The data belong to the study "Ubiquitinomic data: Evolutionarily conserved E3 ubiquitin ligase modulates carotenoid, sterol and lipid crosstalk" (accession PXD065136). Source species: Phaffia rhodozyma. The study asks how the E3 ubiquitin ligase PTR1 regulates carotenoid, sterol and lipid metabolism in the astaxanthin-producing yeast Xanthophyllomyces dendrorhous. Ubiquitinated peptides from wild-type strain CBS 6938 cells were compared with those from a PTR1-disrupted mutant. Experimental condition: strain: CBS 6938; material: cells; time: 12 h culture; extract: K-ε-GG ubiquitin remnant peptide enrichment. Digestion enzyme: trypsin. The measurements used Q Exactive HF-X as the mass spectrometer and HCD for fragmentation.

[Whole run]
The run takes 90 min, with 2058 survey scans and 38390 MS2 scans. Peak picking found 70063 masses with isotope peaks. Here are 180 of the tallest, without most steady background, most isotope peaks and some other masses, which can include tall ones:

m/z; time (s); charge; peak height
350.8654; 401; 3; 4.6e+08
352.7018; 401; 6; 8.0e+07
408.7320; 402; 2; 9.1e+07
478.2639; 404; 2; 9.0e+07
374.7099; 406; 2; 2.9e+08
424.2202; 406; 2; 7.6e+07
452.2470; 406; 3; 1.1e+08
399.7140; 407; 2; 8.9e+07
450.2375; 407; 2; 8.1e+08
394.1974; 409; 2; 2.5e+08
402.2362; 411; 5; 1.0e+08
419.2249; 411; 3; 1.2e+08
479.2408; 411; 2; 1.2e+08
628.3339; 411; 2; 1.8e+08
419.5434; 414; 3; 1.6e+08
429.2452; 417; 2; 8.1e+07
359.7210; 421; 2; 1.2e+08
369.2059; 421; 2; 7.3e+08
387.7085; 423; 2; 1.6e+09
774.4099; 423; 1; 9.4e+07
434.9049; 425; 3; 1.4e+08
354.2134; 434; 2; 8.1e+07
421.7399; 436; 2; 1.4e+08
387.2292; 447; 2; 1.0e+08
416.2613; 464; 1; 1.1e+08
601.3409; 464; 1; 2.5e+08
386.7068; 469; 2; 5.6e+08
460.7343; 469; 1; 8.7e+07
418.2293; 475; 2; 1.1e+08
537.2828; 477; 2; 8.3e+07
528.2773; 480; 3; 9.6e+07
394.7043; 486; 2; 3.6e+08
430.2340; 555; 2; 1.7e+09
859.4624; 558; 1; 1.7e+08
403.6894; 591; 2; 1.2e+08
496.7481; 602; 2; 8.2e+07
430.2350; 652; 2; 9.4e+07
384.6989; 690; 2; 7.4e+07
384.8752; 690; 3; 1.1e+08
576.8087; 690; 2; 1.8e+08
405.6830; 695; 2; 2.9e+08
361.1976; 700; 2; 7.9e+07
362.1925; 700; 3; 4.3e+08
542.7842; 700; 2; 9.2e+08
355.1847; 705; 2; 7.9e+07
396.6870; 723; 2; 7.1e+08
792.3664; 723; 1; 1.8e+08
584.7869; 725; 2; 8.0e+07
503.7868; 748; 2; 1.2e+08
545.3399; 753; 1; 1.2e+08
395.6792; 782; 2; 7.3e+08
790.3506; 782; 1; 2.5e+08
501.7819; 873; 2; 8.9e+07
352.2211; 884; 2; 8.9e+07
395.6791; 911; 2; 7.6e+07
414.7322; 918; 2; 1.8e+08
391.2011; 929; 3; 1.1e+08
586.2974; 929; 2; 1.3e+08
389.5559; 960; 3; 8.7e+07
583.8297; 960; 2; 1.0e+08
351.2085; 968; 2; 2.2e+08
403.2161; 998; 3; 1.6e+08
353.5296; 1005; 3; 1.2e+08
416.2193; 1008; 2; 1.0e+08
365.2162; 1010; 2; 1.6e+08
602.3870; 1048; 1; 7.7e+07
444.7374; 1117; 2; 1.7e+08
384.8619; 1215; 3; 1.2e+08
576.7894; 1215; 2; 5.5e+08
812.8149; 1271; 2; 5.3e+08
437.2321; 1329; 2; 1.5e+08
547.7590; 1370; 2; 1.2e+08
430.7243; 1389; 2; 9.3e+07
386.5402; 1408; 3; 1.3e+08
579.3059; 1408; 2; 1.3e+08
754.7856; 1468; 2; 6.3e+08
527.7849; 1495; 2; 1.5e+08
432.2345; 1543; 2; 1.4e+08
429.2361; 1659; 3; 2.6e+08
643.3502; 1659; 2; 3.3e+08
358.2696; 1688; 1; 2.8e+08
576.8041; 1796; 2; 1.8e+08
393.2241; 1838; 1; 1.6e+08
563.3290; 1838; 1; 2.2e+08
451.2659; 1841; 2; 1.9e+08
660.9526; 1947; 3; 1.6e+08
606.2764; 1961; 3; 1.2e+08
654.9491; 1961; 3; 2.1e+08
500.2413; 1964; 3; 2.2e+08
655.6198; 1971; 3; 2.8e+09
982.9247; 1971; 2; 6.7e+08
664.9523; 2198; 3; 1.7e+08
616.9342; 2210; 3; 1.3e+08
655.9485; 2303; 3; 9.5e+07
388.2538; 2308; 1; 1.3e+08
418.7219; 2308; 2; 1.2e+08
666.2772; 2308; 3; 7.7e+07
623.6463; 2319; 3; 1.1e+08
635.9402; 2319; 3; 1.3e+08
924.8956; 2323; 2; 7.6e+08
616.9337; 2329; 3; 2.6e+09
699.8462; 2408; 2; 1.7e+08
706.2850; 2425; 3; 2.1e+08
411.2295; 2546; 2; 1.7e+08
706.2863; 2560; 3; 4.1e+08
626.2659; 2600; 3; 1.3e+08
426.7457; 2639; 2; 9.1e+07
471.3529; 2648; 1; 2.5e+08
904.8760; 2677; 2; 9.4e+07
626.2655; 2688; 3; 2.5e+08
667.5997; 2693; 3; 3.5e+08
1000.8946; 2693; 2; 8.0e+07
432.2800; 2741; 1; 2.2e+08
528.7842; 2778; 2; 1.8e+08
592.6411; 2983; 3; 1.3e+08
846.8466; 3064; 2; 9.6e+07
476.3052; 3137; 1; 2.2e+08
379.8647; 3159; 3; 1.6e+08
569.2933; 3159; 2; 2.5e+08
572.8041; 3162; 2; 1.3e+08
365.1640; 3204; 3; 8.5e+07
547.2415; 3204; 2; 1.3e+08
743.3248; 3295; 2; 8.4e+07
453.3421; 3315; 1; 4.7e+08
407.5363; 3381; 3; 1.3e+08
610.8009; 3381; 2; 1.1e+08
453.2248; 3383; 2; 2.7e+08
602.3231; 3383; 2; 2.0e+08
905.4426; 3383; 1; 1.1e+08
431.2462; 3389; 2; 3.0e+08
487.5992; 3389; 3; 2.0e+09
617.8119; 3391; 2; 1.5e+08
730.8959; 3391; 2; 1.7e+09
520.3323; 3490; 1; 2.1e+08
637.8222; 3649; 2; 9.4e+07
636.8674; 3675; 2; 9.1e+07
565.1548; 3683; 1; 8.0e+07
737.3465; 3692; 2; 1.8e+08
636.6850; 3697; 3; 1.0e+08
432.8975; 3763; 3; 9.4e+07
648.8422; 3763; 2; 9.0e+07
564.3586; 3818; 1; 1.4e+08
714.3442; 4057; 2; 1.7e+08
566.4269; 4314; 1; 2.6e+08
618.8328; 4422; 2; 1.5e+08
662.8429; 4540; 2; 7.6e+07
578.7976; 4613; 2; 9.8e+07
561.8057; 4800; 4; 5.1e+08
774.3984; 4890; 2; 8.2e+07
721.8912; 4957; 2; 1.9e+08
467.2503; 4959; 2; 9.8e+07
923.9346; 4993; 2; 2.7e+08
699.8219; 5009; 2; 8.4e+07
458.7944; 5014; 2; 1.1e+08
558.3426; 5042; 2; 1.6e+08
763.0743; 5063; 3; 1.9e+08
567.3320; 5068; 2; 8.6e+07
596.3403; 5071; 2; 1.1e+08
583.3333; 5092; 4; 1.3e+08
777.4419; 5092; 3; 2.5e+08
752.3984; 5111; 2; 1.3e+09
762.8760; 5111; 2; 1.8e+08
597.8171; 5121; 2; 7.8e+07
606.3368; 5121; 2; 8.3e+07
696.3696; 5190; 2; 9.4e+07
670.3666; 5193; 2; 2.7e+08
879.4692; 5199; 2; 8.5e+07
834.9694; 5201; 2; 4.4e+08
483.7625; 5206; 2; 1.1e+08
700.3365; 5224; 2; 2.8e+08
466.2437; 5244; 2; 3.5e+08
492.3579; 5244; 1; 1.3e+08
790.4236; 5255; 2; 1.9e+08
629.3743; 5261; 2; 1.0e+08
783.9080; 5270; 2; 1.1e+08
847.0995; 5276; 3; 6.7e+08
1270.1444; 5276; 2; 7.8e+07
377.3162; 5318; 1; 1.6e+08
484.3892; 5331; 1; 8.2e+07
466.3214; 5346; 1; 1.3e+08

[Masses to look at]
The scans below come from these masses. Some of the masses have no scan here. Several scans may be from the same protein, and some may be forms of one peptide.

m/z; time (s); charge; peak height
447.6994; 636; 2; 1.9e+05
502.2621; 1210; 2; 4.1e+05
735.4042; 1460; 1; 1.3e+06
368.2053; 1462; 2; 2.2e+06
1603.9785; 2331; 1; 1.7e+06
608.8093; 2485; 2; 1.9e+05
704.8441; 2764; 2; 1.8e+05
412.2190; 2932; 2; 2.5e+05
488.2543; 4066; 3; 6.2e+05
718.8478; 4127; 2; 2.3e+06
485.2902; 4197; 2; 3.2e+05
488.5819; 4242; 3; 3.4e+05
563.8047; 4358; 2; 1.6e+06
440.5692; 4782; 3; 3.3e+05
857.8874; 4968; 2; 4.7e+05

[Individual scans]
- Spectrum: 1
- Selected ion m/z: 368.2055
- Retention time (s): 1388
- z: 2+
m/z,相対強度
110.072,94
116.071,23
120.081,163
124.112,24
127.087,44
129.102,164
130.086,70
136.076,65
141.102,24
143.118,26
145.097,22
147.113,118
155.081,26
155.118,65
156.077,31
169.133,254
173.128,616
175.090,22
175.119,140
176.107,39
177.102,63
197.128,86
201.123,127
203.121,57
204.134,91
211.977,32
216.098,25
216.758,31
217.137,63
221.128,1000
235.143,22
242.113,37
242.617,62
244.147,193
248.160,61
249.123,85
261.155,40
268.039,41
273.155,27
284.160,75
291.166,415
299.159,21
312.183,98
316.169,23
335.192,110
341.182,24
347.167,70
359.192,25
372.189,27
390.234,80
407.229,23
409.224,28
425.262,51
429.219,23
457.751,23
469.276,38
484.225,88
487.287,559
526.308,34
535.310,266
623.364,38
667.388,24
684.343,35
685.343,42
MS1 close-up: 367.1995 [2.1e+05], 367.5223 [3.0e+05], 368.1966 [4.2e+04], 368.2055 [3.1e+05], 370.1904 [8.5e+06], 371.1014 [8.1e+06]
Fragment assignments:
| m/z | ion |
|---|---|
| 120.081 | F immonium |
| 129.102 | y1-H2O |
| 130.086 | y1-NH3 |
| 147.113 | y1 |
| 169.133 | PV-CO internal |
| 197.128 | PV internal |
| 204.134 | y2 |
| 221.128 | a2 |
| 235.143 | y5-H2O 2+ |
| 244.147 | y5 2+ |
| 249.123 | b2 |
| 273.155 | y3-H2O |
| 284.160 | PVS internal |
| 291.166 | y3 |
| 341.182 | PVSG internal |
| 390.234 | y4 |
| 469.276 | y5-H2O |
| 487.287 | y5 |
Candidate sequences: {"TFPVSGK": 0.98}
Probable co-eluting peptide: LMATSIHGDR, 3+, precursor 367.52. Ions: y1 175.119, b3 316.169, y3 347.167, y4 484.225, y6 684.343

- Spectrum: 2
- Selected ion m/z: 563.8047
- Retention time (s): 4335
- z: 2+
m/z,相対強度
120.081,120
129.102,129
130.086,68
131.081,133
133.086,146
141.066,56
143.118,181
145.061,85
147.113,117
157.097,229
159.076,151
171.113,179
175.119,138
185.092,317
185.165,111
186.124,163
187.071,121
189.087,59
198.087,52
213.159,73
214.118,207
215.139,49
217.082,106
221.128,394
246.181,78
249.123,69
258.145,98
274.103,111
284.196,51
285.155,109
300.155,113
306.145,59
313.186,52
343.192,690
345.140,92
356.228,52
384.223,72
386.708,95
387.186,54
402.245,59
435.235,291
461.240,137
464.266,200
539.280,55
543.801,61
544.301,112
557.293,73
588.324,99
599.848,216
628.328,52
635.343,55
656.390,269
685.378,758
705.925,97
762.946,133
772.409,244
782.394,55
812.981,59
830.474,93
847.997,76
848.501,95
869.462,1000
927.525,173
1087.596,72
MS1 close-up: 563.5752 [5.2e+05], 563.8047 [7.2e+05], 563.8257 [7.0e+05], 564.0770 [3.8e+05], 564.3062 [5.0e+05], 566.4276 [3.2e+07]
Fragment assignments:
| m/z | ion |
|---|---|
| 145.061 | b2 |
| 175.119 | y1 |
| 258.145 | b3 |
| 343.192 | y5 2+ |
| 386.708 | y6 2+ |
| 402.245 | y3 |
| 435.235 | y7 2+ |
| 539.280 | b6 |
| 588.324 | y4 |
| 685.378 | y5 |
| 772.409 | y6 |
| 869.462 | y7 |
Candidate sequences: {"SGLPSPWQVR": 0.99}

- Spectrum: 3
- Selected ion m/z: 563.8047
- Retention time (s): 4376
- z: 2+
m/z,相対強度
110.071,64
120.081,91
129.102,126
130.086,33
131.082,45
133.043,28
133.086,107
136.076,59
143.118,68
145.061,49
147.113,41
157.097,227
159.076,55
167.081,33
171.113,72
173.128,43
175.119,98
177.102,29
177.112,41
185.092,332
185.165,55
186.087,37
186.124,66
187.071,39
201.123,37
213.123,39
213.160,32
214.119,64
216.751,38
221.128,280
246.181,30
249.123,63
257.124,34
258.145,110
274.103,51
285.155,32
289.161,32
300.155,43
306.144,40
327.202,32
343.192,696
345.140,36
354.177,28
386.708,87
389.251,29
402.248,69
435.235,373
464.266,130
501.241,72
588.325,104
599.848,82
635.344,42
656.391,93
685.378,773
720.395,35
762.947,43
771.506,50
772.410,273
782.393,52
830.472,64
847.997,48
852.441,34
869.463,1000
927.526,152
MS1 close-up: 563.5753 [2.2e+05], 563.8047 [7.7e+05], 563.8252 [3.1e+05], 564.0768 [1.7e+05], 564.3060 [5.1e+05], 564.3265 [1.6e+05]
Same precursor as scan 2. The peaks in common include scan 2's y3, y4, y5, y5 2+, y6, y6 2+, y7 and y7 2+.
Fragment assignments:
| m/z | ion |
|---|---|
| 143.118 | GL-CO internal |
| 145.061 | b2 |
| 157.097 | PS-CO internal |
| 167.081 | PS-H2O internal |
| 171.113 | GL internal |
| 175.119 | y1 |
| 185.092 | PS internal |
| 258.145 | b3 |
| 343.192 | y5 2+ |
| 386.708 | y6 2+ |
| 402.248 | y3 |
| 435.235 | y7 2+ |
| 588.325 | y4 |
| 685.378 | y5 |
| 772.410 | y6 |
| 852.441 | y7-NH3 |
| 869.463 | y7 |
Candidate sequences: {"SGLPSPWQVR": 0.99}

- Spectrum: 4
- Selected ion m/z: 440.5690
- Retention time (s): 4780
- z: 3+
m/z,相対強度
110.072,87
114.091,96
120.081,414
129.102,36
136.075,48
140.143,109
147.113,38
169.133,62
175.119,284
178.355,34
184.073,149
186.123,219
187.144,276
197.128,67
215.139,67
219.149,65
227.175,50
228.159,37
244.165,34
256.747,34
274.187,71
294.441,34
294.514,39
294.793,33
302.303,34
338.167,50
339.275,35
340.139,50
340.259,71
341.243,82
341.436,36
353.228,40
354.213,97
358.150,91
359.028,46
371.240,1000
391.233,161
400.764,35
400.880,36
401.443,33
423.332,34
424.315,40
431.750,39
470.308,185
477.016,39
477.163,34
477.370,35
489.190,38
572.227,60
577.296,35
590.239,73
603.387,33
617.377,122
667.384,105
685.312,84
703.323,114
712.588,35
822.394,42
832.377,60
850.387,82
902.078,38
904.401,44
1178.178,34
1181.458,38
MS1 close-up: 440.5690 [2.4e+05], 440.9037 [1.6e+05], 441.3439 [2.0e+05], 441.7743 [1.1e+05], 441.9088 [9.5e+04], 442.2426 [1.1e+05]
Fragment assignments:
| m/z | ion |
|---|---|
| 110.072 | H immonium |
| 120.081 | F immonium |
| 136.075 | Y immonium |
| 169.133 | VP-CO internal |
| 175.119 | y1 |
| 186.123 | y3 2+ |
| 187.144 | TL-CO internal |
| 197.128 | VP internal |
| 215.139 | TL internal |
| 274.187 | y2 |
| 340.139 | b3-H2O |
| 353.228 | y3-H2O |
| 354.213 | y3-NH3 |
| 358.150 | b3 |
| 371.240 | y3 |
| 470.308 | y4 |
| 489.190 | b4 |
| 572.227 | b5-H2O |
| 590.239 | b5 |
| 617.377 | y5 |
| 685.312 | b6-H2O |
| 703.323 | b6 |
| 822.394 | a7 |
| 832.377 | b7-H2O |
| 850.387 | b7 |
Candidate sequences: {"GYHMTLFVPVR": 0.99}

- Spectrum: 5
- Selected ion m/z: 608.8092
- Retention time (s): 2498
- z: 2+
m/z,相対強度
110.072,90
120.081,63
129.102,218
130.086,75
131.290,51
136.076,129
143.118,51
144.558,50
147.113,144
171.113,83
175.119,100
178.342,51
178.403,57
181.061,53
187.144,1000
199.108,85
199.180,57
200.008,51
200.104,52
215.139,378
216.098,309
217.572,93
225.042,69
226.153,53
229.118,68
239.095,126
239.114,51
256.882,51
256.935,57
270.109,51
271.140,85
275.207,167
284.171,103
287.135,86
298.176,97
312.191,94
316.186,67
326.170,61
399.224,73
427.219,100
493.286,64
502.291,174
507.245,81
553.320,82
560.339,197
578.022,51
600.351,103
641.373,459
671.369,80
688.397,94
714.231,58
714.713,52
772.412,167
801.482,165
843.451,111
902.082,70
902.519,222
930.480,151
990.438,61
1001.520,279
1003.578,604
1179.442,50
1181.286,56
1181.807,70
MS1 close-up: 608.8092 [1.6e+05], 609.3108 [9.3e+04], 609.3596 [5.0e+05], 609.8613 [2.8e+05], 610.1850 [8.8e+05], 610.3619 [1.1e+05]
Fragment assignments:
| m/z | ion |
|---|---|
| 175.119 | y1 |
| 216.098 | b2 |
| 270.109 | b3-NH3 |
| 287.135 | b3 |
| 641.373 | y7 |
| 772.412 | y8 |
| 843.451 | y9 |
| 930.480 | y10 |
| 1001.520 | y11 |
Candidate sequences: {"SQASAMPALAGGR": 0.95}
Probable co-eluting peptide: TLTTLQGLDKK, 2+, precursor 609.36. Ions: y1 147.113, b2 215.139, y2 275.207, b3 316.186, y5 560.339, y6 688.397, y7 801.482, y9 1003.578

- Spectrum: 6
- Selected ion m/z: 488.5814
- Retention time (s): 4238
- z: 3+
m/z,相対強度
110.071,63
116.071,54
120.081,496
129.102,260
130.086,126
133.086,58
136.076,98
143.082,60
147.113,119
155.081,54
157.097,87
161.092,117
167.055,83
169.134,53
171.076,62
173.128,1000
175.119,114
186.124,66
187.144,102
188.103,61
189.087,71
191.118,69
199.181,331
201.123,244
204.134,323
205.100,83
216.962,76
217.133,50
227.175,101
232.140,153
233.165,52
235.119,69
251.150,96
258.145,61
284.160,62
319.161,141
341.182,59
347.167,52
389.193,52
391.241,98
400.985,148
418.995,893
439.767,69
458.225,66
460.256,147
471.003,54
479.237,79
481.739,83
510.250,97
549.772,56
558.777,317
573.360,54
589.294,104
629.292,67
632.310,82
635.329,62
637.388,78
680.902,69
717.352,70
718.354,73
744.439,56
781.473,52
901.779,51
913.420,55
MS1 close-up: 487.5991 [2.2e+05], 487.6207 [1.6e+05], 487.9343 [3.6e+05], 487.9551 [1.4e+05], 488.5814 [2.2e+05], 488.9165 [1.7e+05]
Fragment assignments:
| m/z | ion |
|---|---|
| 110.071 | H immonium |
| 120.081 | F immonium |
| 129.102 | y1-H2O |
| 130.086 | y1-NH3 |
| 136.076 | Y immonium |
| 147.113 | y1 |
| 155.081 | PG internal |
| 173.128 | a2 |
| 186.124 | y2-H2O |
| 201.123 | b2 |
| 204.134 | y2 |
| 235.119 | PH internal |
| 319.161 | y3 |
| 389.193 | PGPH internal |
| 481.739 | y8 2+ |
| 510.250 | y9 2+ |
| 558.777 | y10 2+ |
| 629.292 | y5 |
| 632.310 | y11 2+ |
| 635.329 | PGPHVF internal |
Candidate sequences: {"TVFPGPHVFYN[Deamidated]GK": 0.99}

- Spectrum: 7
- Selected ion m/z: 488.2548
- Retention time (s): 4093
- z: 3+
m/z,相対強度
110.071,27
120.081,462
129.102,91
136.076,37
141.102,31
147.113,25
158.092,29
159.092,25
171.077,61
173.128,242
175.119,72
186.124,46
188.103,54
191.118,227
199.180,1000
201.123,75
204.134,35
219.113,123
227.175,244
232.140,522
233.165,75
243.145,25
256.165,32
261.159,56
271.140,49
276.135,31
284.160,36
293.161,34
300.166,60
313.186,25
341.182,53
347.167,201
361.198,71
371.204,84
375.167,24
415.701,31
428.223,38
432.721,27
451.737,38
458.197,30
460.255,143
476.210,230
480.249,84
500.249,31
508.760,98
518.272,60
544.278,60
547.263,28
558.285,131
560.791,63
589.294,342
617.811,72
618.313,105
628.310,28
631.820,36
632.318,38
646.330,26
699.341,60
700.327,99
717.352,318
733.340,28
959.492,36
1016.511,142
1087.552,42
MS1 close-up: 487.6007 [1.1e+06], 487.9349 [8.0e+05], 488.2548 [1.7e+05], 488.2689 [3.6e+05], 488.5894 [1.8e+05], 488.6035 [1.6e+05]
Relative to scan 6, the neutral mass is about 0.98 Da lighter. Shared peaks include that scan's b2, y1 and y2. Shifted by that mass, divided by the ion's charge: that scan's y5 to 628.310, y10 2+ to 558.285, y11 2+ to 631.820.
Fragment assignments:
| m/z | ion |
|---|---|
| 110.071 | H immonium |
| 120.081 | F immonium |
| 129.102 | y1-H2O |
| 136.076 | Y immonium |
| 147.113 | y1 |
| 173.128 | a2 |
| 186.124 | y2-H2O |
| 201.123 | b2 |
| 204.134 | y2 |
| 300.166 | y3-H2O |
| 432.721 | y7 2+ |
| 558.285 | y10 2+ |
| 628.310 | y5 |
| 631.820 | y11 2+ |
| 632.318 | y11 2+ iso1 |
Candidate sequences: {"TVFPGPHVFYNGK": 0.99}

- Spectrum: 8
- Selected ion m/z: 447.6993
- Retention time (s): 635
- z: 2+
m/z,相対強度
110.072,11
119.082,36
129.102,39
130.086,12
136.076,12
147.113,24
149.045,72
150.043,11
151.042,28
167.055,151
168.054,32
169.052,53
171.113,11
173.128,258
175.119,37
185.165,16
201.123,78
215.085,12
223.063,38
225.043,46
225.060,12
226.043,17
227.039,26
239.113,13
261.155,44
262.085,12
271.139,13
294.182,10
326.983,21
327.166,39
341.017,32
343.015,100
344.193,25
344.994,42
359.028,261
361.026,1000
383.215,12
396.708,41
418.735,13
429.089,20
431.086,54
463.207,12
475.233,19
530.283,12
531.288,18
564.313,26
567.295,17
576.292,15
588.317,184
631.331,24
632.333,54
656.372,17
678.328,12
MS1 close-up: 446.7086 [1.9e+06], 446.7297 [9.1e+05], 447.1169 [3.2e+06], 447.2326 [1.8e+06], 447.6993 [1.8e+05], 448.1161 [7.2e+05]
Fragment assignments:
| m/z | ion |
|---|---|
| 175.119 | y1 |
| 463.207 | y3 |
| 576.292 | y4 |
Candidate sequences: {"TGC[Carbamidomethyl]LQC[Carbamidomethyl]R": 0.90}

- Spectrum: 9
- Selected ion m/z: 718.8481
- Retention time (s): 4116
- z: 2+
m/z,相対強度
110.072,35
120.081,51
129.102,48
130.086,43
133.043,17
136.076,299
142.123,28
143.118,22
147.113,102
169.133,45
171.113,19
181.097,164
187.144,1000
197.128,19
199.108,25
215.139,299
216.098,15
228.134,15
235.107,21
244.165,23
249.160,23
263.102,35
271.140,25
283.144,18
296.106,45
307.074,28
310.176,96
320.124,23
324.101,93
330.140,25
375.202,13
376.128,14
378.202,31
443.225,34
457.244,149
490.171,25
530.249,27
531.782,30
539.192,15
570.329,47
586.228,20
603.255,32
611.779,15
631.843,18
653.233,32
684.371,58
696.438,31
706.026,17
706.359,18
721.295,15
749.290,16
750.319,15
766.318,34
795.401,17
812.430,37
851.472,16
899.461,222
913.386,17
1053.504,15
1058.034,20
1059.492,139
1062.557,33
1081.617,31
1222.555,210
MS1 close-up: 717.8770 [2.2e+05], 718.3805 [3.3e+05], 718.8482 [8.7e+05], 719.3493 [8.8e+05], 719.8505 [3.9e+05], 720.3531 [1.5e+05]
Fragment assignments:
| m/z | ion |
|---|---|
| 120.081 | F immonium |
| 129.102 | y1-H2O |
| 130.086 | y1-NH3 |
| 133.043 | C(cam) immonium |
| 136.076 | Y immonium |
| 147.113 | y1 |
| 187.144 | a2 |
| 197.128 | b2-H2O |
| 215.139 | b2 |
| 216.098 | SQ internal |
| 228.134 | NI internal |
| 296.106 | YC[Carbamidomethyl]-CO internal |
| 310.176 | y2 |
| 324.101 | YC[Carbamidomethyl] internal |
| 330.140 | SQN internal |
| 375.202 | NIF internal |
| 376.128 | C[Carbamidomethyl]SQ internal |
| 378.202 | b3 |
| 443.225 | SQNI internal |
| 457.244 | y3 |
| 490.171 | C[Carbamidomethyl]SQN internal |
| 530.249 | y8 2+ |
| 539.192 | YC[Carbamidomethyl]SQ internal |
| 570.329 | y4 |
| 611.779 | y9 2+ |
| 684.371 | y5 |
| 795.401 | y6-NH3 |
| 812.430 | y6 |
| 899.461 | y7 |
| 1059.492 | y8 |
| 1222.555 | y9 |
Candidate sequences: {"TIYC[Carbamidomethyl]SQNIFYK": 0.99}

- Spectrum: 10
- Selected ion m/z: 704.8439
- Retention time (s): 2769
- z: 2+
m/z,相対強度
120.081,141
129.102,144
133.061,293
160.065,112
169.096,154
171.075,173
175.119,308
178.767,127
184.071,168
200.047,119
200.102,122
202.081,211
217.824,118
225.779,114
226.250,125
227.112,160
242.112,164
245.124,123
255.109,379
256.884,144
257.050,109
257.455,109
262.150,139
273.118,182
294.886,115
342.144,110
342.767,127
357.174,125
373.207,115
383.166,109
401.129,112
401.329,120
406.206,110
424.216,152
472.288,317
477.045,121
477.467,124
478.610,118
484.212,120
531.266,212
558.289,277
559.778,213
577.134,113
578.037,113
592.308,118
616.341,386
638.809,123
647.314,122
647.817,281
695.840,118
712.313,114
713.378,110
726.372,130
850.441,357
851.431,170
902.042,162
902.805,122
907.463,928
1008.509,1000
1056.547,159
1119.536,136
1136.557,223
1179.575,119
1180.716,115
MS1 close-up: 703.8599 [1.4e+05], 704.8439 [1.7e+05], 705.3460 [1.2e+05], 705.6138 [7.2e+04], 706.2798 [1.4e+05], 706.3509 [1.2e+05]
Fragment assignments:
| m/z | ion |
|---|---|
| 120.081 | F immonium |
| 175.119 | y1 |
| 184.071 | b3-H2O |
| 200.102 | AQ internal |
| 202.081 | b3 |
| 242.112 | GSP internal |
| 245.124 | y2-NH3 |
| 255.109 | b4-H2O |
| 262.150 | y2 |
| 273.118 | b4 |
| 383.166 | b5-H2O |
| 472.288 | y4 |
| 484.212 | b6-H2O |
| 559.778 | y11-H2O 2+ |
| 616.341 | y6 |
| 647.817 | y13 2+ |
| 695.840 | prec-H2O 2+ |
| 850.441 | y8 |
| 907.463 | y9 |
| 1008.509 | y10 |
| 1119.536 | y11-NH3 |
| 1136.557 | y11 |
Candidate sequences: {"GGSAQTGFSGSPLSR": 0.99}

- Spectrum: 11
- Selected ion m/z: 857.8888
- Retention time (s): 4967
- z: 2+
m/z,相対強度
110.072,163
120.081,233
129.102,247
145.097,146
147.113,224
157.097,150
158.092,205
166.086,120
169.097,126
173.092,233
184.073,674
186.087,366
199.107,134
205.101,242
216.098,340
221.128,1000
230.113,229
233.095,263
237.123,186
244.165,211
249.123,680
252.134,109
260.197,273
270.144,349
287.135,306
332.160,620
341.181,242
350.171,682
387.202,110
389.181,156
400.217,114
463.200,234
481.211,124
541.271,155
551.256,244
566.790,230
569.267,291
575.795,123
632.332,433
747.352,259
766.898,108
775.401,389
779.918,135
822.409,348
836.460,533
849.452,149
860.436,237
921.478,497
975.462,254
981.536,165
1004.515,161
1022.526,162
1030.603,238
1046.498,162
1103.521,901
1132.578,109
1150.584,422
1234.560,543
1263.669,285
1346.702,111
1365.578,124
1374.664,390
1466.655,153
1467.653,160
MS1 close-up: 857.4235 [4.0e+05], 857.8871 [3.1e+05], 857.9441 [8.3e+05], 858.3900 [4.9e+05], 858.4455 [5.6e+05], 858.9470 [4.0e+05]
Fragment assignments:
| m/z | ion |
|---|---|
| 120.081 | F immonium |
| 129.102 | y1-H2O |
| 147.113 | y1 |
| 221.128 | a2 |
| 249.123 | b2 |
| 260.197 | y2 |
| 332.160 | b3-H2O |
| 350.171 | b3 |
| 463.200 | b4-H2O |
| 481.211 | b4 |
| 747.352 | y6 |
| 860.436 | y7 |
| 975.462 | y8 |
| 1046.498 | y9 |
| 1103.521 | y10 |
| 1234.560 | y11 |
| 1466.655 | y13 |
| 1467.653 | y13 iso1 |
Candidate sequences: {"TFTMMGADIDNEELK": 0.99}

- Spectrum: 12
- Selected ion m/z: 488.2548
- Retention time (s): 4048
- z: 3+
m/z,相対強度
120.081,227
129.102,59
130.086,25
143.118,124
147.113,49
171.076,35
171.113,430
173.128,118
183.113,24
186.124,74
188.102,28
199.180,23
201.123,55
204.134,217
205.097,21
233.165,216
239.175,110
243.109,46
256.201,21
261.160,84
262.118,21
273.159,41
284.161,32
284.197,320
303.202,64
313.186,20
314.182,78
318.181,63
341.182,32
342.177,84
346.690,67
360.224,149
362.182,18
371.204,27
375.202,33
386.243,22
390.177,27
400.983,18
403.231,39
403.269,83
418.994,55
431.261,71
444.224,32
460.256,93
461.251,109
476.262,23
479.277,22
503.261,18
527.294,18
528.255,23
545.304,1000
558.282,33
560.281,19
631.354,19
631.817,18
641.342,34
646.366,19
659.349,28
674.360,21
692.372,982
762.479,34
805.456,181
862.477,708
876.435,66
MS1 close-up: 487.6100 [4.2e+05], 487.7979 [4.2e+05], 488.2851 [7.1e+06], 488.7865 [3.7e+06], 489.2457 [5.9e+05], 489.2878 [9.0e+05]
Same precursor as scan 7. The peaks in common include scan 7's b2, y1, y2, y10 2+ and y11 2+.
Fragment assignments:
| m/z | ion |
|---|---|
| 120.081 | F immonium |
| 129.102 | y1-H2O |
| 130.086 | y1-NH3 |
| 147.113 | y1 |
| 173.128 | a2 |
| 183.113 | b2-H2O |
| 186.124 | y2-H2O |
| 201.123 | b2 |
| 204.134 | y2 |
| 318.181 | y3 |
| 558.282 | y10 2+ |
| 631.817 | y11 2+ |
Candidate sequences: {"TVFPGPHVFYNGK": 0.90}

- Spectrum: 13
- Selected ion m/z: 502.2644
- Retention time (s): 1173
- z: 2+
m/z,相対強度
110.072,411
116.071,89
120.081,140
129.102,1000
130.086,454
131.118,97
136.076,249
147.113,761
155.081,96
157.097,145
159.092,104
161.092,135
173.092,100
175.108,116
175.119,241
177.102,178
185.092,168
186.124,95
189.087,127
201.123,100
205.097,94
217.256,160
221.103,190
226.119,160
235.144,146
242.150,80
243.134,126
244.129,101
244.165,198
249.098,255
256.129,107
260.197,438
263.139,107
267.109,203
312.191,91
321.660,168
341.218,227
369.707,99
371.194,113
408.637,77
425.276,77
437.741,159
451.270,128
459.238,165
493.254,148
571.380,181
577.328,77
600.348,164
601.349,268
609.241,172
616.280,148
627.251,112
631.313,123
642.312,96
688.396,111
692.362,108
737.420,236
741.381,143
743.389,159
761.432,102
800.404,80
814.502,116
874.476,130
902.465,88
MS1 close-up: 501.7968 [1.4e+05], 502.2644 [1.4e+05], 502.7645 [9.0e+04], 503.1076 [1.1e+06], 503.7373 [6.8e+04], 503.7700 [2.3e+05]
Fragment assignments:
| m/z | ion |
|---|---|
| 110.072 | H immonium |
| 129.102 | y1-H2O |
| 130.086 | y1-NH3 |
| 136.076 | Y immonium |
| 147.113 | y1 |
| 249.098 | b2-H2O |
| 260.197 | y2 |
| 267.109 | b2 |
| 437.741 | y7 2+ |
| 493.254 | prec-H2O 2+ |
| 627.251 | b5-H2O |
| 737.420 | y6 |
| 874.476 | y7 |
Candidate sequences: {"EHYNTVIK": 0.95}

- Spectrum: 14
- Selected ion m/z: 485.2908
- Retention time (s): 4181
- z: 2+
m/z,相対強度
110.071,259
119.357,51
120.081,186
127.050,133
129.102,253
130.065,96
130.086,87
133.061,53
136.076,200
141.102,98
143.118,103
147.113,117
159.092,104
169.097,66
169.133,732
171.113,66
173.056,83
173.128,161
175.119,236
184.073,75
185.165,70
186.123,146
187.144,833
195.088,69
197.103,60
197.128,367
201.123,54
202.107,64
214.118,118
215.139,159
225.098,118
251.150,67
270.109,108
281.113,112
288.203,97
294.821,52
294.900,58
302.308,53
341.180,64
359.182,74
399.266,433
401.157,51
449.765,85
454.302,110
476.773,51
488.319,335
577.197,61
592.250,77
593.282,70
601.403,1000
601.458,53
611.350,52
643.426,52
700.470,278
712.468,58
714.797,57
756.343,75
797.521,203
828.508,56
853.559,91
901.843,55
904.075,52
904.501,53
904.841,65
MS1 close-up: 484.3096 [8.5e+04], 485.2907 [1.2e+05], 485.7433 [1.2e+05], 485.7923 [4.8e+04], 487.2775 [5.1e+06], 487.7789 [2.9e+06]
Fragment assignments:
| m/z | ion |
|---|---|
| 173.056 | b2 |
| 175.119 | y1 |
| 270.109 | b3 |
| 288.203 | y2 |
| 399.266 | y7 2+ |
| 476.773 | prec-NH3 2+ |
| 488.319 | y4 |
| 601.403 | y5 |
| 700.470 | y6 |
| 797.521 | y7 |
Candidate sequences: {"GDPVLTVLR": 0.99}

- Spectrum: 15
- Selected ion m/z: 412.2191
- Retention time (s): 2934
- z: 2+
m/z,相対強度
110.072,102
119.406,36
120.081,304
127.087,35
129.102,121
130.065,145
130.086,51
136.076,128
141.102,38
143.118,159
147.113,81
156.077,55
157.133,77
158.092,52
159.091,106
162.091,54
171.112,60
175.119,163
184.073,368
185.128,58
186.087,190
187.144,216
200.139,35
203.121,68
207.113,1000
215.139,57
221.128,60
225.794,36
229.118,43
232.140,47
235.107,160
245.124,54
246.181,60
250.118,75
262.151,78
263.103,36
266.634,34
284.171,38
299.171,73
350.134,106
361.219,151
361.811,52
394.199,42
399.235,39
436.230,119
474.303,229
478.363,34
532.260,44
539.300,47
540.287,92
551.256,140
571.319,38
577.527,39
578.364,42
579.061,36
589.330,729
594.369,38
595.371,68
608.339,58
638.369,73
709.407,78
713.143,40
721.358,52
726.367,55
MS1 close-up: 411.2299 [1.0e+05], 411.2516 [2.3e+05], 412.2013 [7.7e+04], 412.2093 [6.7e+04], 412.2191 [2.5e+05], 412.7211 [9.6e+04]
Fragment assignments:
| m/z | ion |
|---|---|
| 120.081 | F immonium |
| 158.092 | y1-NH3 |
| 175.119 | y1 |
| 207.113 | a2 |
| 229.118 | DL internal |
| 235.107 | b2 |
| 245.124 | y2-NH3 |
| 262.151 | y2 |
| 263.103 | FD internal |
| 350.134 | b3 |
| 361.219 | y3 |
| 474.303 | y4 |
| 571.319 | y5-H2O |
| 589.330 | y5 |
Candidate sequences: {"SFDLVSR": 0.85}

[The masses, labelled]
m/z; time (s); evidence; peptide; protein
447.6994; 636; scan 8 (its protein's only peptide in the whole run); TGC[Carbamidomethyl]LQC[Carbamidomethyl]R; Zn(2)-C6 fungal-type DNA-binding domain (A0A0F7SXT6) (rests on one peptide)
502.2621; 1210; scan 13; EHYNTVIK; Kinesin-like protein (A0A0F7SVB4)
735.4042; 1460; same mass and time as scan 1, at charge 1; TFPVSGK; Putative Xaa-Pro aminopeptidase (A0A0F7SPK1)
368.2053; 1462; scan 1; TFPVSGK; Putative Xaa-Pro aminopeptidase (A0A0F7SPK1)
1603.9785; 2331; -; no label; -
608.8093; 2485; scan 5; SQASAMPALAGGR; Kinesin-like protein (A0A0F7SVB4)
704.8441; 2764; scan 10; GGSAQTGFSGSPLSR; Kinesin-like protein (A0A0F7SVB4)
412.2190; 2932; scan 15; SFDLVSR; Kinesin-like protein (A0A0F7SVB4)
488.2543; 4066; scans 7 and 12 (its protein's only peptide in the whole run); TVFPGPHVFYNGK; Asteroid (A0A0F7SI22) (rests on one peptide)
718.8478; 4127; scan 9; TIYC[Carbamidomethyl]SQNIFYK; Putative Xaa-Pro aminopeptidase (A0A0F7SPK1)
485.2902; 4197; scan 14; GDPVLTVLR; Ribosomal protein L9/RNase H1, N-terminal (A0A0F7SKF5)
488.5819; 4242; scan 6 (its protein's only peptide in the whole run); TVFPGPHVFYN[Deamidated]GK; Asteroid (A0A0F7SI22) (rests on one peptide)
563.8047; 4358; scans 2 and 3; SGLPSPWQVR; Ribosomal protein L9/RNase H1, N-terminal (A0A0F7SKF5)
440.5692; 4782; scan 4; GYHMTLFVPVR; Putative Xaa-Pro aminopeptidase (A0A0F7SPK1)
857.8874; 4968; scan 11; TFTMMGADIDNEELK; Kinesin-like protein (A0A0F7SVB4)

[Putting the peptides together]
- Scans 1, 4 and 9: 3 peptides of Putative Xaa-Pro aminopeptidase (A0A0F7SPK1, Phaffia rhodozyma). These scans cover residues 94-104, 134-144 and 343-349 of its 501 residues.
- Scans 2, 3 and 14: 2 peptides of Ribosomal protein L9/RNase H1, N-terminal (A0A0F7SKF5, Phaffia rhodozyma). These scans cover residues 109-117 and 125-134 of its 145 residues.
- Scans 5, 10, 11, 13 and 15: 5 peptides of Kinesin-like protein (A0A0F7SVB4, Phaffia rhodozyma). These scans cover residues 59-65, 100-114, 804-811, 901-913 and 941-955 of its 982 residues.